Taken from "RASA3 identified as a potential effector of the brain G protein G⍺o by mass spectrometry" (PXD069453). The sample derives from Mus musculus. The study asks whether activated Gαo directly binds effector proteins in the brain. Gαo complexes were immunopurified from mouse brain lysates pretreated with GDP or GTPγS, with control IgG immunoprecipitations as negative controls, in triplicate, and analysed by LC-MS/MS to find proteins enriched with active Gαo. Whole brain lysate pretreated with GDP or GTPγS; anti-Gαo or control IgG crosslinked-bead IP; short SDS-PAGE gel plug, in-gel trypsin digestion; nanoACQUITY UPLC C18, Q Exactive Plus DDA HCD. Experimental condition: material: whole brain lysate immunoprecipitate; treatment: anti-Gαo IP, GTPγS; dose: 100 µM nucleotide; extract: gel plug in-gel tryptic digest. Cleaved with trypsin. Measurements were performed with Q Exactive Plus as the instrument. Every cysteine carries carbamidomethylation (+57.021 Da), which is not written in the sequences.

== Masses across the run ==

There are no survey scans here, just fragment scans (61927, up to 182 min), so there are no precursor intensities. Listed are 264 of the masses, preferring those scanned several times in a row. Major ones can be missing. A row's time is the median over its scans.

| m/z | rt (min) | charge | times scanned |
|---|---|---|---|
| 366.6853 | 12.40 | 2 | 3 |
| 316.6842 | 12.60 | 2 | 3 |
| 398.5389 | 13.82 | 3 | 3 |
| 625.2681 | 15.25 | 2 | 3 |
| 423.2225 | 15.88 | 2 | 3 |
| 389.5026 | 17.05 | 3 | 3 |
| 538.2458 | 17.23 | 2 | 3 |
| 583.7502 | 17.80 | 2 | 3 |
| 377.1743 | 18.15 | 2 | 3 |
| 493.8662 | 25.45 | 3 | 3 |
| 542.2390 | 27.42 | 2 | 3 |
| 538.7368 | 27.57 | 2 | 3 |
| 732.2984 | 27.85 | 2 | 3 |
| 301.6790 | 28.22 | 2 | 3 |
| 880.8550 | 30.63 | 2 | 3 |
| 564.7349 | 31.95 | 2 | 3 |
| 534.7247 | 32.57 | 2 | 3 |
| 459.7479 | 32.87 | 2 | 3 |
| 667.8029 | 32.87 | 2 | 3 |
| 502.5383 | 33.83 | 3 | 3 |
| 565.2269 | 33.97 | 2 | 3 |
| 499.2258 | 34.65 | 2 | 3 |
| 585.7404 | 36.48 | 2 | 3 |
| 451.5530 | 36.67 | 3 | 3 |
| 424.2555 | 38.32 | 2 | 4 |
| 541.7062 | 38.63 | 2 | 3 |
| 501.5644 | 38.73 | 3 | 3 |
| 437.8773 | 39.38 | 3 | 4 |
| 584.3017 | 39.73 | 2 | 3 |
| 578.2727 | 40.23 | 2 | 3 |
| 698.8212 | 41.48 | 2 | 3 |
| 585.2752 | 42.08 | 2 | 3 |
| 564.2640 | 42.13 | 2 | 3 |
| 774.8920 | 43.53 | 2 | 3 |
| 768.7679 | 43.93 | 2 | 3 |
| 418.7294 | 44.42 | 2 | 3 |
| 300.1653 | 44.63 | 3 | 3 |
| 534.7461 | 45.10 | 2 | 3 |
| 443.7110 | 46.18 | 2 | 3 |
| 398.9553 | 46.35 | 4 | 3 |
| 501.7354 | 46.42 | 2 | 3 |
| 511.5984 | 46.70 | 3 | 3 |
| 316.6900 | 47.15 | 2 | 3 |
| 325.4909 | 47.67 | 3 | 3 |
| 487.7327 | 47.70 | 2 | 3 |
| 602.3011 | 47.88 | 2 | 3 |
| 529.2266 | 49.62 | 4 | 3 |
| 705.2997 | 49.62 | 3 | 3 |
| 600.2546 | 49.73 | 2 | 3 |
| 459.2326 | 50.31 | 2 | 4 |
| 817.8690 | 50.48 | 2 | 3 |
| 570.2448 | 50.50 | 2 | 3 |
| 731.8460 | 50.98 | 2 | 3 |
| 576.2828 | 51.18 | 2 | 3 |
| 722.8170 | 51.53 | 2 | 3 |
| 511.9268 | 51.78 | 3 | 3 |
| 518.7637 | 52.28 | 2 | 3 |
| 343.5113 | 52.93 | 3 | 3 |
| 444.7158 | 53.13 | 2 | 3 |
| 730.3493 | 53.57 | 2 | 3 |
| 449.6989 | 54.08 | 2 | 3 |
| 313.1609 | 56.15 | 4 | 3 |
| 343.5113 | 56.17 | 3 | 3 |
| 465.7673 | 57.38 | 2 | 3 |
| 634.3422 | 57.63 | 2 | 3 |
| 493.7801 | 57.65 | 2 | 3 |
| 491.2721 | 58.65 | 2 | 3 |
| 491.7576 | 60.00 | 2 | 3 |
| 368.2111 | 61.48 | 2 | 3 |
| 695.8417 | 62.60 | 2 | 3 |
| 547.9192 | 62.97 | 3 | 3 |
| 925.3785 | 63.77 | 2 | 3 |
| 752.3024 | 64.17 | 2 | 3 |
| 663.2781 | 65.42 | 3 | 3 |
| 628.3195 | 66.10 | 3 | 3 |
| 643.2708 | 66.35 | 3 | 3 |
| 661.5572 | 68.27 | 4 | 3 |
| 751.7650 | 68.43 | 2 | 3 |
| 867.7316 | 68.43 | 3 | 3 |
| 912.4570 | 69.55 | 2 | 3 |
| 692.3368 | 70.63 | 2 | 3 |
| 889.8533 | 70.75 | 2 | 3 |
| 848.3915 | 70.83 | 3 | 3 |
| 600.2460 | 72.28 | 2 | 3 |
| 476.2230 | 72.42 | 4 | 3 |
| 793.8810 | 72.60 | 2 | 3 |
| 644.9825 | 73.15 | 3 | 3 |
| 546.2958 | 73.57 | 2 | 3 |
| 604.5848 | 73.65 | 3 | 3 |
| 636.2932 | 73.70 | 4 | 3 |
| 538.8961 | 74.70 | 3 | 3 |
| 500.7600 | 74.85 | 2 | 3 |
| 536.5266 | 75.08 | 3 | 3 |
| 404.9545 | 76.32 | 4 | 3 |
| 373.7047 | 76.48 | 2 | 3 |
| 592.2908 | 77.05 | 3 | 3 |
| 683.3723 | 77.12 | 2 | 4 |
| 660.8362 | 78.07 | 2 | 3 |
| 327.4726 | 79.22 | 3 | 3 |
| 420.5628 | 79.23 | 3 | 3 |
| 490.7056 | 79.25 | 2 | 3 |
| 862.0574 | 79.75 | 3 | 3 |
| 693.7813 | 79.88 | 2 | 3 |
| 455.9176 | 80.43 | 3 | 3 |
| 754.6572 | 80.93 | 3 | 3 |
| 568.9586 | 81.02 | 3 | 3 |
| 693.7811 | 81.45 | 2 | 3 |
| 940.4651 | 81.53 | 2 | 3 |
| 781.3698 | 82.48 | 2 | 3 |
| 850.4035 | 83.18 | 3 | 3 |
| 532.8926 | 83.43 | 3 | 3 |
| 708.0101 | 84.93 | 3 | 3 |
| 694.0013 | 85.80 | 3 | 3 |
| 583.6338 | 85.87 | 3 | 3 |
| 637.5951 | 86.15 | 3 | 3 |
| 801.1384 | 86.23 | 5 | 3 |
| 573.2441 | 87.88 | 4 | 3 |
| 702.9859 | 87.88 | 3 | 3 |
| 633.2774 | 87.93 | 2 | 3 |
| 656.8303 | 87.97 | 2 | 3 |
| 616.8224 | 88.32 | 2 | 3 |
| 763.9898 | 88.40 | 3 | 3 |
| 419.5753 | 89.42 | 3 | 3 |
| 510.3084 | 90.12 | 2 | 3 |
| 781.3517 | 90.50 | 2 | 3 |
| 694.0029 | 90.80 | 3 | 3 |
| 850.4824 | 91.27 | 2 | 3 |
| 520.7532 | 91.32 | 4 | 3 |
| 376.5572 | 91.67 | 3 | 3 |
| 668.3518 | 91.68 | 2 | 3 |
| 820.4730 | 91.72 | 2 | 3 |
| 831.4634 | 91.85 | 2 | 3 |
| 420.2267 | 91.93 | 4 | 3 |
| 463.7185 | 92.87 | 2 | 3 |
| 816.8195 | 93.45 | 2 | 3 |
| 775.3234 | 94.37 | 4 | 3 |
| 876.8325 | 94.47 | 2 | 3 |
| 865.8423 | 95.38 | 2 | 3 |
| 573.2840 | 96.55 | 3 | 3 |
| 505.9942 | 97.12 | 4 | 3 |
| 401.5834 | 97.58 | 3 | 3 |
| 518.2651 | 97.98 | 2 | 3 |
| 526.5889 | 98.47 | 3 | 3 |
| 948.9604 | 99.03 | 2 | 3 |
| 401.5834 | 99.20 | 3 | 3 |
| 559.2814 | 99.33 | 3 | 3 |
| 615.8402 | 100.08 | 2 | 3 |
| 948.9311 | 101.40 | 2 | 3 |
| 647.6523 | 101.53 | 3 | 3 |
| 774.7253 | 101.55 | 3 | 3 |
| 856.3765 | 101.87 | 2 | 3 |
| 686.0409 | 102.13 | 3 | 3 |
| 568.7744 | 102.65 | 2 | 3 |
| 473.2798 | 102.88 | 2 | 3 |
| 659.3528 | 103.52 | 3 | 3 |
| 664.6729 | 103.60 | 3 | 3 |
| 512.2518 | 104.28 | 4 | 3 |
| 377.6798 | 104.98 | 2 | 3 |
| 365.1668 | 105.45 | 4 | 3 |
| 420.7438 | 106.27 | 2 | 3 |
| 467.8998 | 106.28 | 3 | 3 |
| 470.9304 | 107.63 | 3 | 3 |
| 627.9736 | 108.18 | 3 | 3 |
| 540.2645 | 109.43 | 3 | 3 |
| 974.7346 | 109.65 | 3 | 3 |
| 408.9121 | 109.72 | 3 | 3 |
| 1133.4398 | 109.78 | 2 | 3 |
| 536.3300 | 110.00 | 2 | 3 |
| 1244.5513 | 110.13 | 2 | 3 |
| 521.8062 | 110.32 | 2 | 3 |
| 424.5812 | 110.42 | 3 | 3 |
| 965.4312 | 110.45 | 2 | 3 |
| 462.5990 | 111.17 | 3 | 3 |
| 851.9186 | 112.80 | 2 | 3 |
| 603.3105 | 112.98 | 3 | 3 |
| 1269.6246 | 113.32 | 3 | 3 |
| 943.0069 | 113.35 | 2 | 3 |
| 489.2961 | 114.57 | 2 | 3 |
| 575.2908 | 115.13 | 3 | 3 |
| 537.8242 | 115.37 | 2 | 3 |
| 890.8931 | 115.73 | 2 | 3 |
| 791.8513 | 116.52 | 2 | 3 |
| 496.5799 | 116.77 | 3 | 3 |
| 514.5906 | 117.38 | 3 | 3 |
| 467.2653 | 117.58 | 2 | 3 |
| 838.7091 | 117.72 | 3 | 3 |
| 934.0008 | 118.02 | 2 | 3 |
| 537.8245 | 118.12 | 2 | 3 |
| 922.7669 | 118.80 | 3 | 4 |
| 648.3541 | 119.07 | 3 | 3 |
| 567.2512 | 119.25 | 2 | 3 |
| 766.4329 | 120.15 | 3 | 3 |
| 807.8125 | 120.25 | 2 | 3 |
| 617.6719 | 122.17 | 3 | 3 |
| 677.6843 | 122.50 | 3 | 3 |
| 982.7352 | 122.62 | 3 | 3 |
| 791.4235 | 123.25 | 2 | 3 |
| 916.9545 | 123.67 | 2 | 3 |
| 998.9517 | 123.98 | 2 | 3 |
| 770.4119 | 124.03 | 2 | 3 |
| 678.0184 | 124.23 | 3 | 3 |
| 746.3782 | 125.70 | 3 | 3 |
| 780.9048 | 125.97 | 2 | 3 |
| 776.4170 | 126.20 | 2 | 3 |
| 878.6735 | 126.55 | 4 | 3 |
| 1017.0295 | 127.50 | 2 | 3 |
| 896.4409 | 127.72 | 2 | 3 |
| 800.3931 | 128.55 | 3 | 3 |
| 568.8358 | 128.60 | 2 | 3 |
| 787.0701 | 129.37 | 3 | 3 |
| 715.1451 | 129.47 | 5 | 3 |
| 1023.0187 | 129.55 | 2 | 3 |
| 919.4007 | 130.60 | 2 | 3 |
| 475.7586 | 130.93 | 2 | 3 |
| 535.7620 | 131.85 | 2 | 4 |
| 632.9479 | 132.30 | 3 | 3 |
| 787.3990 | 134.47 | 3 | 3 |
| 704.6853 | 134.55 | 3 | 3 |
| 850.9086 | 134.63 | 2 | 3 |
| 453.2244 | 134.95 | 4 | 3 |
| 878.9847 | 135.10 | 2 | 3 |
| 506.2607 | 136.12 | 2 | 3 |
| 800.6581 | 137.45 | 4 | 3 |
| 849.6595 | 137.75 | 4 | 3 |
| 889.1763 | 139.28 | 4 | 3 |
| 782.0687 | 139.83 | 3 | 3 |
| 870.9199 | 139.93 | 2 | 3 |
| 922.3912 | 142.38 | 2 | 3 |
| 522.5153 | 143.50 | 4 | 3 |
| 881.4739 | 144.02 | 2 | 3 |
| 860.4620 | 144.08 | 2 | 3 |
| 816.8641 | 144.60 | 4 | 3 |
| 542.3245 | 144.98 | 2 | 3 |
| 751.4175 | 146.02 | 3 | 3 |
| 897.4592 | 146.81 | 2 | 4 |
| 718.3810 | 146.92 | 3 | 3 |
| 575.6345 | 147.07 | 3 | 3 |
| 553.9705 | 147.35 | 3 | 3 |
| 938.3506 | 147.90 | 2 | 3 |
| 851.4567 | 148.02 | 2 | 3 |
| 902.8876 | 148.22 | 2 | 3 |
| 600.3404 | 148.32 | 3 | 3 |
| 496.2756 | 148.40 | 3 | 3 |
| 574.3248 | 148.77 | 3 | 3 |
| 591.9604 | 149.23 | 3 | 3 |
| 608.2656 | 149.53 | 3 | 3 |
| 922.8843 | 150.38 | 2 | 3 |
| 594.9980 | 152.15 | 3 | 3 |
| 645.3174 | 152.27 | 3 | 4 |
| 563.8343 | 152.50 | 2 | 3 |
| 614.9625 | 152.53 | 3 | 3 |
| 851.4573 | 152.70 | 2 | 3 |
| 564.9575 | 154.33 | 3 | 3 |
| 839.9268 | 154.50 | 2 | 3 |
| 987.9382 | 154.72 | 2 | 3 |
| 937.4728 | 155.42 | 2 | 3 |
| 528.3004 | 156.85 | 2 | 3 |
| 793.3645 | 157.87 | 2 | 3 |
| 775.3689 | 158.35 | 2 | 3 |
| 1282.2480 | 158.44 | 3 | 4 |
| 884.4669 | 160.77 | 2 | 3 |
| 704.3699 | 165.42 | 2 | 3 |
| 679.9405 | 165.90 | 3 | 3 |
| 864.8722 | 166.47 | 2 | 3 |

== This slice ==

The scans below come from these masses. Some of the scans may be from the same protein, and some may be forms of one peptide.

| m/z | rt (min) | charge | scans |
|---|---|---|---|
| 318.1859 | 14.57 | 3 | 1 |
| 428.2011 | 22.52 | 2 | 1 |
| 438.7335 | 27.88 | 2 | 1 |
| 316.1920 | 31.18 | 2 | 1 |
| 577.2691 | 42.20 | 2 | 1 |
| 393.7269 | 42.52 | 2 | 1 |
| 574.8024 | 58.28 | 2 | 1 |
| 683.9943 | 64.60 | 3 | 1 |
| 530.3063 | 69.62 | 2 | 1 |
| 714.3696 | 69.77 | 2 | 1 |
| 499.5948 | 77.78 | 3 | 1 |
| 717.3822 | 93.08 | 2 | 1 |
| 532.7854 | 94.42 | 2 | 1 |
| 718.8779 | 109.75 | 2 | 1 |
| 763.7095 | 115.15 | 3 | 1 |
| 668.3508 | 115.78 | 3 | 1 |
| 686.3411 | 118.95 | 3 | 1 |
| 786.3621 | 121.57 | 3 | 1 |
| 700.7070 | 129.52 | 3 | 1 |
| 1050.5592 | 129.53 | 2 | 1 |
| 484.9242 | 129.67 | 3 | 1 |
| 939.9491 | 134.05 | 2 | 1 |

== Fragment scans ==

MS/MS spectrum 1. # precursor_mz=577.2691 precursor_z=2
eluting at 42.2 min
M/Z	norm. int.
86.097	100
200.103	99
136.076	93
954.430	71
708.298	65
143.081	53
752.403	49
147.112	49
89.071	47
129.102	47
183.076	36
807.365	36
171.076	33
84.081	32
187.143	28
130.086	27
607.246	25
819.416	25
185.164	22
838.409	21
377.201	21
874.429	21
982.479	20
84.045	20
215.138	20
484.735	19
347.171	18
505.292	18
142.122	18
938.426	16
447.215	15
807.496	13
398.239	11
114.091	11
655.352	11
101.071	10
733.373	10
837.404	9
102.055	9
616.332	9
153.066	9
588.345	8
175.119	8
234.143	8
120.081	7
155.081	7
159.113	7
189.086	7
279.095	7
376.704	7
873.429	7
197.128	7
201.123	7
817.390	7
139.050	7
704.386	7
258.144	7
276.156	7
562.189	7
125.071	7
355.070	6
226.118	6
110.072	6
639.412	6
Best hit: AQFVTCGQDK
How sure: 0.99
Protein: Isoform 3 of Echinoderm microtubule-associated protein-like 2 (Eml2, Q7TNG5-3) (or a close relative)
Ions assigned:
- 84.045: imm Q-NH3
- 84.081: imm K-NH3
- 101.071: imm Q
- 120.081: imm F
- 129.102: y(1)-H2O
- 130.086: y(1)-NH3
- 147.112: y(1)
- 183.076: b(2)-NH3
- 200.103: b(2)
- 347.171: b(3)
- 447.215: y(4)
- 607.246: y(5)
- 708.298: y(6)
- 807.365: y(7)
- 954.430: y(8)

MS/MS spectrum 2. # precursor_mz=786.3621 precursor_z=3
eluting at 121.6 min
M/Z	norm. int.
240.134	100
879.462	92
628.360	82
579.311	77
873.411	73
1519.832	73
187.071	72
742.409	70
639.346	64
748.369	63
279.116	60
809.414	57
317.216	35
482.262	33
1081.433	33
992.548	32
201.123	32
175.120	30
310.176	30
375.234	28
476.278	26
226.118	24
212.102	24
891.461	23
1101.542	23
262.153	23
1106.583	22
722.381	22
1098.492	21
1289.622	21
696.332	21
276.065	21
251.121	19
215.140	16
Best hit: DASPGGPGGPGFASTDISM[Oxidation]YTLSR
How sure: 0.90
Protein: Voltage-dependent calcium channel gamma-8 subunit (Cacng8, Q8VHW2)
Ions assigned:
- 175.120: y(1)
- 187.071: b(2)
- 212.102: int PGG
- 262.153: y(2)
- 375.234: y(3)
- 476.278: y(4)
- 639.346: y(5)
- 722.381: y(6)-CH4SO
- 809.414: y(7)-CH4SO
- 873.411: y(7)
- 1101.542: y(9)
- 1289.622: y(11)

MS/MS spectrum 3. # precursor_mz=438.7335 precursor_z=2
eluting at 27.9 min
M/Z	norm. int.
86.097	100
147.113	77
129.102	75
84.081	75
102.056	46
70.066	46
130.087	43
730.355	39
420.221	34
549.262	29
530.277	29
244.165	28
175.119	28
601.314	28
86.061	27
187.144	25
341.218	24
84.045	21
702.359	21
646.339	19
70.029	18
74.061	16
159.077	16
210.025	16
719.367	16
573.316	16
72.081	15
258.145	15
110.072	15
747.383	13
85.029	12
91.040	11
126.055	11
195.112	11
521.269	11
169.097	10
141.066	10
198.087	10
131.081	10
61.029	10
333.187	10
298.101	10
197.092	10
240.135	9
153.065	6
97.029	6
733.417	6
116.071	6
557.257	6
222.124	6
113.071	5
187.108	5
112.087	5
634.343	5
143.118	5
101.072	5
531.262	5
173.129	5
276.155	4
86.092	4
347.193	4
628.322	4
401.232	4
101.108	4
Best hit: RLMEAEK
How sure: 0.85
Other possibilities: something else (0.15)
Protein: Solute carrier family 12 member 5 (Slc12a5, Q91V14)
Ions assigned:
- 84.045: imm E-H2O
- 84.081: imm K-NH3
- 86.097: imm L/I
- 101.108: imm K
- 102.056: imm E
- 112.087: imm R-NH3
- 129.102: y(1)-H2O
- 130.087: y(1)-NH3
- 147.113: y(1)
- 258.145: y(2)-H2O
- 276.155: y(2)
- 347.193: y(3)
- 401.232: b(3)
- 530.277: b(4)
- 573.316: a(5)
- 601.314: b(5)
- 702.359: a(6)
- 730.355: b(6)

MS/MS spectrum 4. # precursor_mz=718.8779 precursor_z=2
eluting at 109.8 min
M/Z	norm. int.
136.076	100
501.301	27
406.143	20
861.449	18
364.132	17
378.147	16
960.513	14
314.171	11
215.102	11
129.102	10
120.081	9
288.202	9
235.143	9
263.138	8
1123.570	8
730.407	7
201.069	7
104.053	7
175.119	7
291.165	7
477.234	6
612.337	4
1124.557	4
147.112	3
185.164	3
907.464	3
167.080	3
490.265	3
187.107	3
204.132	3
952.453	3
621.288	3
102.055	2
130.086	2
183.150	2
Best hit: VDVYVMTQPLSGK
How sure: 0.99
Protein: Membrane-associated phosphatidylinositol transfer protein 1 (Pitpnm1, O35954)
Ions assigned:
- 104.053: imm M
- 129.102: y(1)-H2O
- 130.086: y(1)-NH3
- 136.076: imm Y
- 147.112: y(1)
- 187.107: a(2)
- 204.132: y(2)
- 215.102: b(2)
- 235.143: int VY-CO
- 263.138: int VY
- 291.165: y(3)
- 314.171: b(3)
- 477.234: b(4)
- 501.301: y(5)
- 612.337: y(6)-NH3
- 730.407: y(7)
- 861.449: y(8)
- 960.513: y(9)
- 1123.570: y(10)

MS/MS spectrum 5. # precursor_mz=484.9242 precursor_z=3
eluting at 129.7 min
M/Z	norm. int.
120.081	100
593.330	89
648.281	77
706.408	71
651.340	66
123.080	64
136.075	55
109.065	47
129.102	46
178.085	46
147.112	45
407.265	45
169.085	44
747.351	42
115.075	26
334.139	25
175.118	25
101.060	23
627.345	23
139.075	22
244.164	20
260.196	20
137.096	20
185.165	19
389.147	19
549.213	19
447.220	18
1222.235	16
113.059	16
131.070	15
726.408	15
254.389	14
Best hit: KMCEVVLGEFLK
How sure: 0.99
Protein: Protein VAC14 homolog (Vac14, Q80WQ2)
Ions assigned:
- 120.081: imm F
- 129.102: y(1)-H2O
- 147.112: y(1)
- 260.196: y(2)
- 334.139: int GEF
- 389.147: int CEV
- 407.265: y(3)
- 447.220: int LGEF
- 549.213: b(4)
- 593.330: y(5)
- 648.281: b(5)
- 706.408: y(6)
- 747.351: b(6)

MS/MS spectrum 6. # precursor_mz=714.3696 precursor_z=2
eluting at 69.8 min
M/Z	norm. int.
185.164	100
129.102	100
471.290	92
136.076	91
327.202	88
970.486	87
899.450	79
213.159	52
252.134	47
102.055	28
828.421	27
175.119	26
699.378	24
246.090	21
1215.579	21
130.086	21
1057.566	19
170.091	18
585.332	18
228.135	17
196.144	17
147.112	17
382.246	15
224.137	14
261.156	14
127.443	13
Best hit: VLNMAAENNPNIK
How sure: 0.99
Protein: Neurexin-3 (Nrxn3, Q6P9K9)
Ions assigned:
- 102.055: imm E
- 129.102: y(1)-H2O
- 130.086: y(1)-NH3
- 147.112: y(1)
- 185.164: a(2)
- 213.159: b(2)
- 228.135: int LN
- 246.090: int NM
- 327.202: b(3)
- 471.290: y(4)
- 585.332: y(5)
- 699.378: y(6)
- 828.421: y(7)
- 899.450: y(8)
- 970.486: y(9)
- 1215.579: y(11)

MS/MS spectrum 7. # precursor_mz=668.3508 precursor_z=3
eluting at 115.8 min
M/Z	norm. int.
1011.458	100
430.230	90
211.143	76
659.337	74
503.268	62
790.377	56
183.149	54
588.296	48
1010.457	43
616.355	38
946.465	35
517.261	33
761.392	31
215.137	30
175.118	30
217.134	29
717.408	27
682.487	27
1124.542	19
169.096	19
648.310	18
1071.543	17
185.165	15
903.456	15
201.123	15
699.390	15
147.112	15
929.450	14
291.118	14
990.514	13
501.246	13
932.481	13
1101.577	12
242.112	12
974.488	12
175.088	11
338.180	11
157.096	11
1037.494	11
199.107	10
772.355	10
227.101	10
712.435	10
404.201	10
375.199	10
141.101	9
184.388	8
Best hit: unknown

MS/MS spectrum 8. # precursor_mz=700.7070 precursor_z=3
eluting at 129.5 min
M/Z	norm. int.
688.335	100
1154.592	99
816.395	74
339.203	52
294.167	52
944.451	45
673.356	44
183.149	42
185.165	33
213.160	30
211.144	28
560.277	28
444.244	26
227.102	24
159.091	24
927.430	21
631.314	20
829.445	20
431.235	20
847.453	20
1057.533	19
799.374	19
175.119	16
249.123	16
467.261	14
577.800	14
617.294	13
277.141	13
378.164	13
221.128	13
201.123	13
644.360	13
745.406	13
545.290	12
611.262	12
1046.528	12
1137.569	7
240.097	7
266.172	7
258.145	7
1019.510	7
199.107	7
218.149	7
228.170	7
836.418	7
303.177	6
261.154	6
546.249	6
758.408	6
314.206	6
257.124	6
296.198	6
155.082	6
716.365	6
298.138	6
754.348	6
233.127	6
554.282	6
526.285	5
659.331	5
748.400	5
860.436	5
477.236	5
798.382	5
Best hit: LVTFESVAVPLQQGAEQQR
How sure: 0.99
Protein: Protein transport protein Sec31A (Sec31a, Q3UPL0)
Ions assigned:
- 175.119: y(1)
- 183.149: int PL-CO
- 185.165: a(2)
- 201.123: int VT
- 211.144: int PL
- 213.160: b(2)
- 221.128: int TF-CO
- 249.123: int TF
- 257.124: int QQ
- 258.145: int SVA
- 296.198: b(3)-H2O
- 303.177: y(2)
- 314.206: b(3)
- 339.203: int PLQ
- 378.164: int TFE
- 431.235: y(3)
- 467.261: int PLQQ
- 477.236: int VTFE
- 560.277: y(4)
- 577.800: y(10)++
- 631.314: y(5)
- 688.335: y(6)
- 758.408: b(7)-H2O
- 798.382: y(7)-H2O
- 799.374: y(7)-NH3
- 816.395: y(7)
- 829.445: b(8)-H2O
- 847.453: b(8)
- 927.430: y(8)-NH3
- 944.451: y(8)
- 1057.533: y(9)
- 1137.569: y(10)-NH3
- 1154.592: y(10)

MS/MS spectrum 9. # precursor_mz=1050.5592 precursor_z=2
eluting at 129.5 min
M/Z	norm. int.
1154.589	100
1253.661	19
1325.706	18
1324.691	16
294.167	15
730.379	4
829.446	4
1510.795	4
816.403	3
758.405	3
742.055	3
Best hit: LVTFESVAVPLQQGAEQQR
How sure: 0.90
Protein: Protein transport protein Sec31A (Sec31a, Q3UPL0)
Ions assigned:
- 758.405: b(7)-H2O
- 816.403: y(7)
- 829.446: b(8)-H2O
- 1154.589: y(10)
- 1253.661: y(11)
- 1324.691: y(12)
- 1510.795: y(14)

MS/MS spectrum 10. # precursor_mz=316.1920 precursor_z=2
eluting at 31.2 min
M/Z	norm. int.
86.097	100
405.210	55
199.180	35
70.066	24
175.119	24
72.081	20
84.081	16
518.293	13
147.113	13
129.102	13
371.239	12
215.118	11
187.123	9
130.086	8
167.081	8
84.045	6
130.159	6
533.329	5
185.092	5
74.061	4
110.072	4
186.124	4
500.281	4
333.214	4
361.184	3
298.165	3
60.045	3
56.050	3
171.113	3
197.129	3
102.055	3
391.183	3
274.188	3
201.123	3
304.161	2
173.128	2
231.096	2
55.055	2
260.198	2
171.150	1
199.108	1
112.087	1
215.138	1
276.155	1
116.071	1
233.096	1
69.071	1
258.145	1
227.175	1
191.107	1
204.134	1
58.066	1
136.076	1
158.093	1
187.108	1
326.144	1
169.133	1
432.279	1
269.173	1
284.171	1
Best hit: not identified

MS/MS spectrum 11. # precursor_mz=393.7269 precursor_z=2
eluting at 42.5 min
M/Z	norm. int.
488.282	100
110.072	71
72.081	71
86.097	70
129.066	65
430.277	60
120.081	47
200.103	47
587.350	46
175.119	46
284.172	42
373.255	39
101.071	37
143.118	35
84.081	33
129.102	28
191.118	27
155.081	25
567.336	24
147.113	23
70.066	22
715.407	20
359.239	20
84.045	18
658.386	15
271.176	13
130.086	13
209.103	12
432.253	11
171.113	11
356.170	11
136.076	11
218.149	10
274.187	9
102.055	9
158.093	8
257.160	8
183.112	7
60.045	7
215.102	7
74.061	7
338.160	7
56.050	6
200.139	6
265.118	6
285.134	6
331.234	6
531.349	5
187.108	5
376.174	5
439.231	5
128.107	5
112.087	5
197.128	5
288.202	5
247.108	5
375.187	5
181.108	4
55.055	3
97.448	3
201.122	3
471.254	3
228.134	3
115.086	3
Best hit: AGAVDVVR
How sure: 0.99
Protein: Membrane-associated phosphatidylinositol transfer protein 1 (Pitpnm1, O35954) (or a close relative)
Ions assigned:
- 72.081: imm V
- 101.071: a(2)
- 112.087: imm R-NH3
- 129.066: b(2)
- 158.093: y(1)-NH3
- 175.119: y(1)
- 200.103: b(3)
- 228.134: int GAV
- 257.160: y(2)-NH3
- 274.187: y(2)
- 373.255: y(3)
- 471.254: y(4)-NH3
- 488.282: y(4)
- 587.350: y(5)
- 658.386: y(6)
- 715.407: y(7)

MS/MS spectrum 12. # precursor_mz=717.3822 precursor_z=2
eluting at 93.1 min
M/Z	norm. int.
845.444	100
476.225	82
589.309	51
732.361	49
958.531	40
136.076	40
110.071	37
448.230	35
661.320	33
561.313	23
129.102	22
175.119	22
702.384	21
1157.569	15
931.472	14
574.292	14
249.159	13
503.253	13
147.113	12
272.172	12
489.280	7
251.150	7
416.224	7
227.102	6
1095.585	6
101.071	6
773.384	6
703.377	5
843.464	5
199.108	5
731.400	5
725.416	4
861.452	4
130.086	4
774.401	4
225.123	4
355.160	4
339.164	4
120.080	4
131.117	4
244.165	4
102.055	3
Best hit: [Gln->pyro-Glu]-QVQHILASASPSGR
How sure: 0.90
Protein: Protein transport protein Sec31A (Sec31a, Q3UPL0)
Ions assigned:
- 101.071: imm Q
- 110.071: imm H
- 175.119: y(1)
- 251.150: int HI
- 339.164: b(3)
- 416.224: y(4)
- 448.230: a(4)
- 476.225: b(4)
- 503.253: y(5)
- 561.313: a(5)
- 574.292: y(6)
- 589.309: b(5)
- 661.320: y(7)
- 702.384: b(6)
- 732.361: y(8)
- 845.444: y(9)
- 958.531: y(10)
- 1095.585: y(11)

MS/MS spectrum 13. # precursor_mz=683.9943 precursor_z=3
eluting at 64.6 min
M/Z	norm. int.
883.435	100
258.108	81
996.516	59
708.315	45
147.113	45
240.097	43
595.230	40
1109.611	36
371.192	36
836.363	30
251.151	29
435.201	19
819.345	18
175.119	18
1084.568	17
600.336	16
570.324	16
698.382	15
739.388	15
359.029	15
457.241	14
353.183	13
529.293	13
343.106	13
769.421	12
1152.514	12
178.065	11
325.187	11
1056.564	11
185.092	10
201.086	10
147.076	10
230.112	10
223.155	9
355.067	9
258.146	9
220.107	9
Best hit: NKDVLQAETSQQLCCQK
How sure: 0.99
Protein: Sorting nexin-6 (Snx6, Q6P8X1)
Ions assigned:
- 147.113: y(1)
- 258.146: y(2)-NH3
- 435.201: y(3)
- 457.241: b(4)
- 570.324: b(5)
- 595.230: y(4)
- 698.382: b(6)
- 708.315: y(5)
- 769.421: b(7)
- 819.345: y(6)-NH3
- 1152.514: y(9)

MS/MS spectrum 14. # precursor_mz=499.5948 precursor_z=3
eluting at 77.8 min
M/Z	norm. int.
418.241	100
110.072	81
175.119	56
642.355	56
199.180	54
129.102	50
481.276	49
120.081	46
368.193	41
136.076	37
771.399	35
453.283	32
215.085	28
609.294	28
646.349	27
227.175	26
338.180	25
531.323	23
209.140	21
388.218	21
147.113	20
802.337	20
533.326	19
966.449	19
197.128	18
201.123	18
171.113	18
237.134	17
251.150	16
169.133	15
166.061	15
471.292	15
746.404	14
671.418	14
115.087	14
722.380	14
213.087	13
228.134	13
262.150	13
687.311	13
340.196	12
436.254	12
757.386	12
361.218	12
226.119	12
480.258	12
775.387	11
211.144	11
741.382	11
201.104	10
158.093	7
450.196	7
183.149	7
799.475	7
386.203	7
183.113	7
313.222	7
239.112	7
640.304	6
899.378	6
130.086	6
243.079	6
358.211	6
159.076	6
Best hit: ITHQELEDLGVSR
How sure: 0.99
Protein: Connector enhancer of kinase suppressor of ras 2 (Cnksr2, Q80YA9)
Ions assigned:
- 110.072: imm H
- 158.093: y(1)-NH3
- 175.119: y(1)
- 197.128: b(2)-H2O
- 262.150: y(2)
- 361.218: y(3)
- 418.241: y(4)
- 480.258: b(4)
- 531.323: y(5)
- 609.294: b(5)
- 646.349: y(6)
- 722.380: b(6)
- 757.386: y(7)-H2O
- 775.387: y(7)
- 966.449: b(8)

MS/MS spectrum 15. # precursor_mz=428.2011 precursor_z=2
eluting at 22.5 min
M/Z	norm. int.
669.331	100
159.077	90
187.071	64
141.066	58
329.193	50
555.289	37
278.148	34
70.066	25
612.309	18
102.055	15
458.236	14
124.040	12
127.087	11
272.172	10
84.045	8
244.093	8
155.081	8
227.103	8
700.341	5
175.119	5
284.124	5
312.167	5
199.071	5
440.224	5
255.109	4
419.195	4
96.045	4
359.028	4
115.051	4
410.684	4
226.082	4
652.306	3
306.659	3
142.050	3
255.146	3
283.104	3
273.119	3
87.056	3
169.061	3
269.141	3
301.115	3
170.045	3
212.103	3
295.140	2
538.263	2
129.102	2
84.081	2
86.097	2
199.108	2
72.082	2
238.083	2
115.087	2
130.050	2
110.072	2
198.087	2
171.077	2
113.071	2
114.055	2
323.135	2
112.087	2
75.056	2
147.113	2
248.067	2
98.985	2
Best hit: QDGPGPER
How sure: 0.80
Other possibilities: QDGPGEPR (0.05); something else (0.15)
Protein: Myogenesis-regulating glycosidase (Myorg, Q69ZQ1), if the peptide is right
Ions assigned (top candidate):
- 70.066: imm P
- 84.045: imm E-H2O
- 102.055: imm E
- 112.087: imm R-NH3
- 175.119: y(1)
- 212.103: int GPG
- 226.082: b(2)-H2O
- 244.093: b(2)
- 269.141: y(5)-H2O++
- 273.119: a(3)
- 278.148: y(5)++
- 283.104: b(3)-H2O
- 284.124: int GPE
- 301.115: b(3)
- 306.659: y(6)++
- 419.195: p-H2O++
- 440.224: y(4)-H2O
- 458.236: y(4)
- 538.263: y(5)-NH3
- 555.289: y(5)
- 612.309: y(6)

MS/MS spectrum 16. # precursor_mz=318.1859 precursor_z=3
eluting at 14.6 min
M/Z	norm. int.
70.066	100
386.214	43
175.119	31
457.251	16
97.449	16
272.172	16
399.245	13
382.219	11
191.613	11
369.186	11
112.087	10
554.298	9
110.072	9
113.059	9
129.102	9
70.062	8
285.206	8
Best hit: RKNPANPR
How sure: 0.99
Protein: Solute carrier family 12 member 5 (Slc12a5, Q91V14)
Ions assigned:
- 70.066: imm P
- 112.087: imm R-NH3
- 175.119: y(1)
- 191.613: b(3)-NH3++
- 272.172: y(2)
- 285.206: b(2)
- 369.186: y(3)-NH3
- 382.219: b(3)-NH3
- 386.214: y(3)
- 399.245: b(3)
- 457.251: y(4)
- 554.298: y(5)

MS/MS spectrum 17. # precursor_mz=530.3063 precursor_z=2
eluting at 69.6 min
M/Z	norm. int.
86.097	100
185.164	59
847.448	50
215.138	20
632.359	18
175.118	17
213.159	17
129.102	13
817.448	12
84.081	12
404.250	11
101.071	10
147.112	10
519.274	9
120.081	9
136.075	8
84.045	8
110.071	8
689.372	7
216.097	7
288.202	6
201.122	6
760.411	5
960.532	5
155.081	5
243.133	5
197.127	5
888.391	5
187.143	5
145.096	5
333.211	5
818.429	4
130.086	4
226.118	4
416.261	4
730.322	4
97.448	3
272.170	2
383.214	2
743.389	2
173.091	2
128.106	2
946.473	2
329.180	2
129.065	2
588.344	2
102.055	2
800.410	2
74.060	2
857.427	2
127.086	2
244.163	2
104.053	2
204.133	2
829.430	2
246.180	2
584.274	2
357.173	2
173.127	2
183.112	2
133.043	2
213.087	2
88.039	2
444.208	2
Best hit: VLSQLDASVK
How sure: 0.99
Protein: Myosin phosphatase Rho-interacting protein (Mprip, Q5SWZ5)
Ions assigned:
- 84.045: imm Q-NH3
- 84.081: imm K-NH3
- 86.097: imm L/I
- 88.039: imm D
- 101.071: imm Q
- 129.102: y(1)-H2O
- 130.086: y(1)-NH3
- 147.112: y(1)
- 173.127: int LS-CO
- 183.112: int LS-H2O
- 185.164: a(2)
- 201.122: int LS
- 213.159: b(2)
- 216.097: int SQ
- 246.180: y(2)
- 329.180: int LSQ
- 333.211: y(3)
- 357.173: int QLD
- 404.250: y(4)
- 444.208: int SQLD
- 519.274: y(5)
- 632.359: y(6)
- 743.389: y(7)-NH3
- 760.411: y(7)
- 829.430: y(8)-H2O
- 847.448: y(8)
- 960.532: y(9)

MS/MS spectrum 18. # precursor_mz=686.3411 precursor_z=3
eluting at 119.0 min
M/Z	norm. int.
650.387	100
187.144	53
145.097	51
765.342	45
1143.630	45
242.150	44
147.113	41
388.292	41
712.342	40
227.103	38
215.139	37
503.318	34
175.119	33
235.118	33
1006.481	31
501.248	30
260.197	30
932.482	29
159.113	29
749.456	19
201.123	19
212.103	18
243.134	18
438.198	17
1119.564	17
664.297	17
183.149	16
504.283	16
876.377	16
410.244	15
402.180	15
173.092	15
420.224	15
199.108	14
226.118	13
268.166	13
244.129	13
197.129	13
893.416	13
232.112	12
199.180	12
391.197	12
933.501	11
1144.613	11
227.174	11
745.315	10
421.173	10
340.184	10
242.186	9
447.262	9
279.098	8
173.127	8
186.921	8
Best hit: LQCVPNPELLQTEDCLK
How sure: 0.99
Protein: Protein VAC14 homolog (Vac14, Q80WQ2)
Ions assigned:
- 147.113: y(1)
- 242.150: b(2)
- 242.186: y(2)-H2O
- 260.197: y(2)
- 340.184: int PEL
- 402.180: b(3)
- 420.224: y(3)
- 438.198: y(7)-H2O++
- 501.248: b(4)
- 664.297: y(5)
- 712.342: b(6)
- 765.342: y(6)
- 876.377: y(7)-NH3
- 1006.481: y(8)
- 1119.564: y(9)

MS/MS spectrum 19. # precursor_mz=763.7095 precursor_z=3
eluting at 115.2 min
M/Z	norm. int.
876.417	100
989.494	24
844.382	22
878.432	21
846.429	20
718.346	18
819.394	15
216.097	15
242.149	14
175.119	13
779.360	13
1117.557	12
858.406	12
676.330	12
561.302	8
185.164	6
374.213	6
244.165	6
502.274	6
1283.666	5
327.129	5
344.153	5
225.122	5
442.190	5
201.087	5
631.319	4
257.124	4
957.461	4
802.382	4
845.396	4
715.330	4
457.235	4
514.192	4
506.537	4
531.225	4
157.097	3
Best hit: LQECIAELSQQLGTSEQAQR
How sure: 0.99
Protein: Myosin phosphatase Rho-interacting protein (Mprip, Q5SWZ5)
Ions assigned:
- 175.119: y(1)
- 201.087: int AE
- 216.097: int SQ
- 225.122: b(2)-NH3
- 242.149: b(2)
- 257.124: int QQ
- 344.153: int SQQ
- 374.213: y(3)
- 502.274: y(4)
- 514.192: b(4)-NH3
- 531.225: b(4)
- 631.319: y(5)
- 715.330: b(6)
- 718.346: y(6)
- 802.382: y(7)-NH3
- 819.394: y(7)
- 844.382: b(7)
- 858.406: y(8)-H2O
- 876.417: y(8)
- 957.461: b(8)
- 989.494: y(9)
- 1117.557: y(10)

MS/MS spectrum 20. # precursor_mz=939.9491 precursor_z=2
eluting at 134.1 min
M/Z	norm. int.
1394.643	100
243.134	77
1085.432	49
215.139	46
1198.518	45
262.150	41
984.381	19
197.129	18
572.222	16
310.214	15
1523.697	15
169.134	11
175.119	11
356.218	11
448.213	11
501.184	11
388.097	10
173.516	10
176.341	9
Best hit: ELIEPVLTCFNDADSR
How sure: 0.99
Protein: Protein VAC14 homolog (Vac14, Q80WQ2)
Ions assigned:
- 169.134: int PV-CO
- 175.119: y(1)
- 197.129: int PV
- 215.139: a(2)
- 243.134: b(2)
- 262.150: y(2)
- 310.214: int PVL
- 356.218: b(3)
- 448.213: y(4)
- 984.381: y(8)
- 1085.432: y(9)
- 1198.518: y(10)
- 1394.643: y(12)
- 1523.697: y(13)

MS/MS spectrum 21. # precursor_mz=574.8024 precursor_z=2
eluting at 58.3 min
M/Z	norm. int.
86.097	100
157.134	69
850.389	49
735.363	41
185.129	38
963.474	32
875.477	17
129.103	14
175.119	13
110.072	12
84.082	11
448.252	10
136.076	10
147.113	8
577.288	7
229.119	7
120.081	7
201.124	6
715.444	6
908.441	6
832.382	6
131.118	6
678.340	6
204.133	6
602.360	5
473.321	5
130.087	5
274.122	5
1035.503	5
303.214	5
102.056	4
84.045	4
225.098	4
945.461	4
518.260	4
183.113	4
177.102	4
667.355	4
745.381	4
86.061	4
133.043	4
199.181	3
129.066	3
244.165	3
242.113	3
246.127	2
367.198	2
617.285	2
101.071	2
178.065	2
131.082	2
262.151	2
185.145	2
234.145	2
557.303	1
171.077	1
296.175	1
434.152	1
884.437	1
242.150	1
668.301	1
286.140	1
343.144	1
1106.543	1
Best hit: ICCLEGLKR
How sure: 0.90
Protein: Voltage-dependent calcium channel gamma-8 subunit (Cacng8, Q8VHW2)
Ions assigned:
- 84.045: imm E-H2O
- 84.082: imm K-NH3
- 86.097: imm L/I
- 102.056: imm E
- 133.043: imm C(cam)
- 175.119: y(1)
- 246.127: a(2)
- 274.122: b(2)
- 303.214: y(2)
- 434.152: b(3)
- 473.321: y(4)
- 518.260: y(8)++
- 602.360: y(5)
- 715.444: y(6)
- 875.477: y(7)
- 1035.503: y(8)
Likely co-fragmented peptide: AIIDGTESVSR (2+, m/z 574.30): b(2) 185.129, y(2) 262.151, y(4) 448.252, y(6) 678.340, y(7) 735.363, y(8) 850.389, y(9) 963.474

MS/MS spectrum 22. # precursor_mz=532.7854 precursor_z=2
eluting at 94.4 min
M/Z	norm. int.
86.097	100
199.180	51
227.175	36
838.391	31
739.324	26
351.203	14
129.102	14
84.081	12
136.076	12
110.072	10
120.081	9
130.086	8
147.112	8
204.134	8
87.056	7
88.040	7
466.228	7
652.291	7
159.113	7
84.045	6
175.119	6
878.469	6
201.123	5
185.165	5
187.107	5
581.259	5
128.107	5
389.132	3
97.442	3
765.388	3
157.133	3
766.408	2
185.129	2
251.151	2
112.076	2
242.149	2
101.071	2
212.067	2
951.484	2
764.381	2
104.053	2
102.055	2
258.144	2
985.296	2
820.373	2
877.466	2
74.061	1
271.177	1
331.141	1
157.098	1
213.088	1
Best hit: LLVSADDFGK
How sure: 0.99
Protein: Isoform 3 of Echinoderm microtubule-associated protein-like 2 (Eml2, Q7TNG5-3) (or a close relative)
Ions assigned:
- 84.081: imm K-NH3
- 86.097: imm L/I
- 88.040: imm D
- 120.081: imm F
- 129.102: y(1)-H2O
- 130.086: y(1)-NH3
- 147.112: y(1)
- 187.107: y(2)-NH3
- 199.180: a(2)
- 204.134: y(2)
- 227.175: b(2)
- 258.144: int VSA
- 351.203: y(3)
- 389.132: int SADD
- 466.228: y(4)
- 581.259: y(5)
- 652.291: y(6)
- 739.324: y(7)
- 820.373: y(8)-H2O
- 838.391: y(8)
- 951.484: y(9)

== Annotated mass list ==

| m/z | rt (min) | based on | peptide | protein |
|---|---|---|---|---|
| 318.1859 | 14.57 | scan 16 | RKNPANPR | Slc12a5 |
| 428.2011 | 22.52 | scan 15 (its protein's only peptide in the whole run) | QDGPGPER (uncertain) | Myorg, if the peptide is right (rests on one peptide) |
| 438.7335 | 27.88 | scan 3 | RLMEAEK | Slc12a5 |
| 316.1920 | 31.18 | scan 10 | unknown | - |
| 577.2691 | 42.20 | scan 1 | AQFVTCGQDK | Eml2 (or a close relative) |
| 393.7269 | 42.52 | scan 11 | AGAVDVVR | Pitpnm1 (or a close relative) |
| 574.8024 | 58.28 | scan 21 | ICCLEGLKR | Cacng8 |
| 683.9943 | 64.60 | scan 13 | NKDVLQAETSQQLCCQK | Snx6 |
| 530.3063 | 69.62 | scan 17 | VLSQLDASVK | Mprip |
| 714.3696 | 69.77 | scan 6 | VLNMAAENNPNIK | Nrxn3 |
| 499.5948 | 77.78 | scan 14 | ITHQELEDLGVSR | Cnksr2 |
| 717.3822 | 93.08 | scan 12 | [Gln->pyro-Glu]-QVQHILASASPSGR | Sec31a |
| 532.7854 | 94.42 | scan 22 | LLVSADDFGK | Eml2 (or a close relative) |
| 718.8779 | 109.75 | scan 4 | VDVYVMTQPLSGK | Pitpnm1 |
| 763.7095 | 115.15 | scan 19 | LQECIAELSQQLGTSEQAQR | Mprip |
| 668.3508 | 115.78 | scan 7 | unknown | - |
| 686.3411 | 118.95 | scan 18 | LQCVPNPELLQTEDCLK | Vac14 |
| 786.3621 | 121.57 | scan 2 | DASPGGPGGPGFASTDISM[Oxidation]YTLSR | Cacng8 |
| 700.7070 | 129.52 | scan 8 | LVTFESVAVPLQQGAEQQR | Sec31a |
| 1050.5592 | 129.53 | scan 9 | LVTFESVAVPLQQGAEQQR | Sec31a |
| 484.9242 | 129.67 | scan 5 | KMCEVVLGEFLK | Vac14 |
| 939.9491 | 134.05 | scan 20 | ELIEPVLTCFNDADSR | Vac14 |

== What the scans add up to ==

- Scans 1 and 22: 2 peptides of Isoform 3 of Echinoderm microtubule-associated protein-like 2 (Eml2, Q7TNG5-3). These scans cover residues 582-591 and 779-788 of its 841 residues. Each could also come from a close relative.
- Scans 2 and 21: 2 peptides of Voltage-dependent calcium channel gamma-8 subunit (Cacng8, Q8VHW2). These scans cover residues 89-97 and 288-311 of its 423 residues.
- Scans 3 and 16: 2 peptides of Solute carrier family 12 member 5 (Slc12a5, Q91V14). These scans cover residues 754-760 and 966-973 of its 1138 residues.
- Scans 4 and 11: 2 peptides of Membrane-associated phosphatidylinositol transfer protein 1 (Pitpnm1, O35954). These scans cover residues 953-965 and 1045-1052 of its 1243 residues. 1 of the peptides could also come from a close relative.
- Scans 5, 18 and 20: 3 peptides of Protein VAC14 homolog (Vac14, Q80WQ2). These scans cover residues 93-108, 234-245 and 717-733 of its 782 residues.
- Scans 8, 9 and 12: 2 peptides of Protein transport protein Sec31A (Sec31a, Q3UPL0). These scans cover residues 179-192 and 404-422 of its 1230 residues.
- Scans 17 and 19: 2 peptides of Myosin phosphatase Rho-interacting protein (Mprip, Q5SWZ5). These scans cover residues 838-857 and 1816-1825 of its 2269 residues.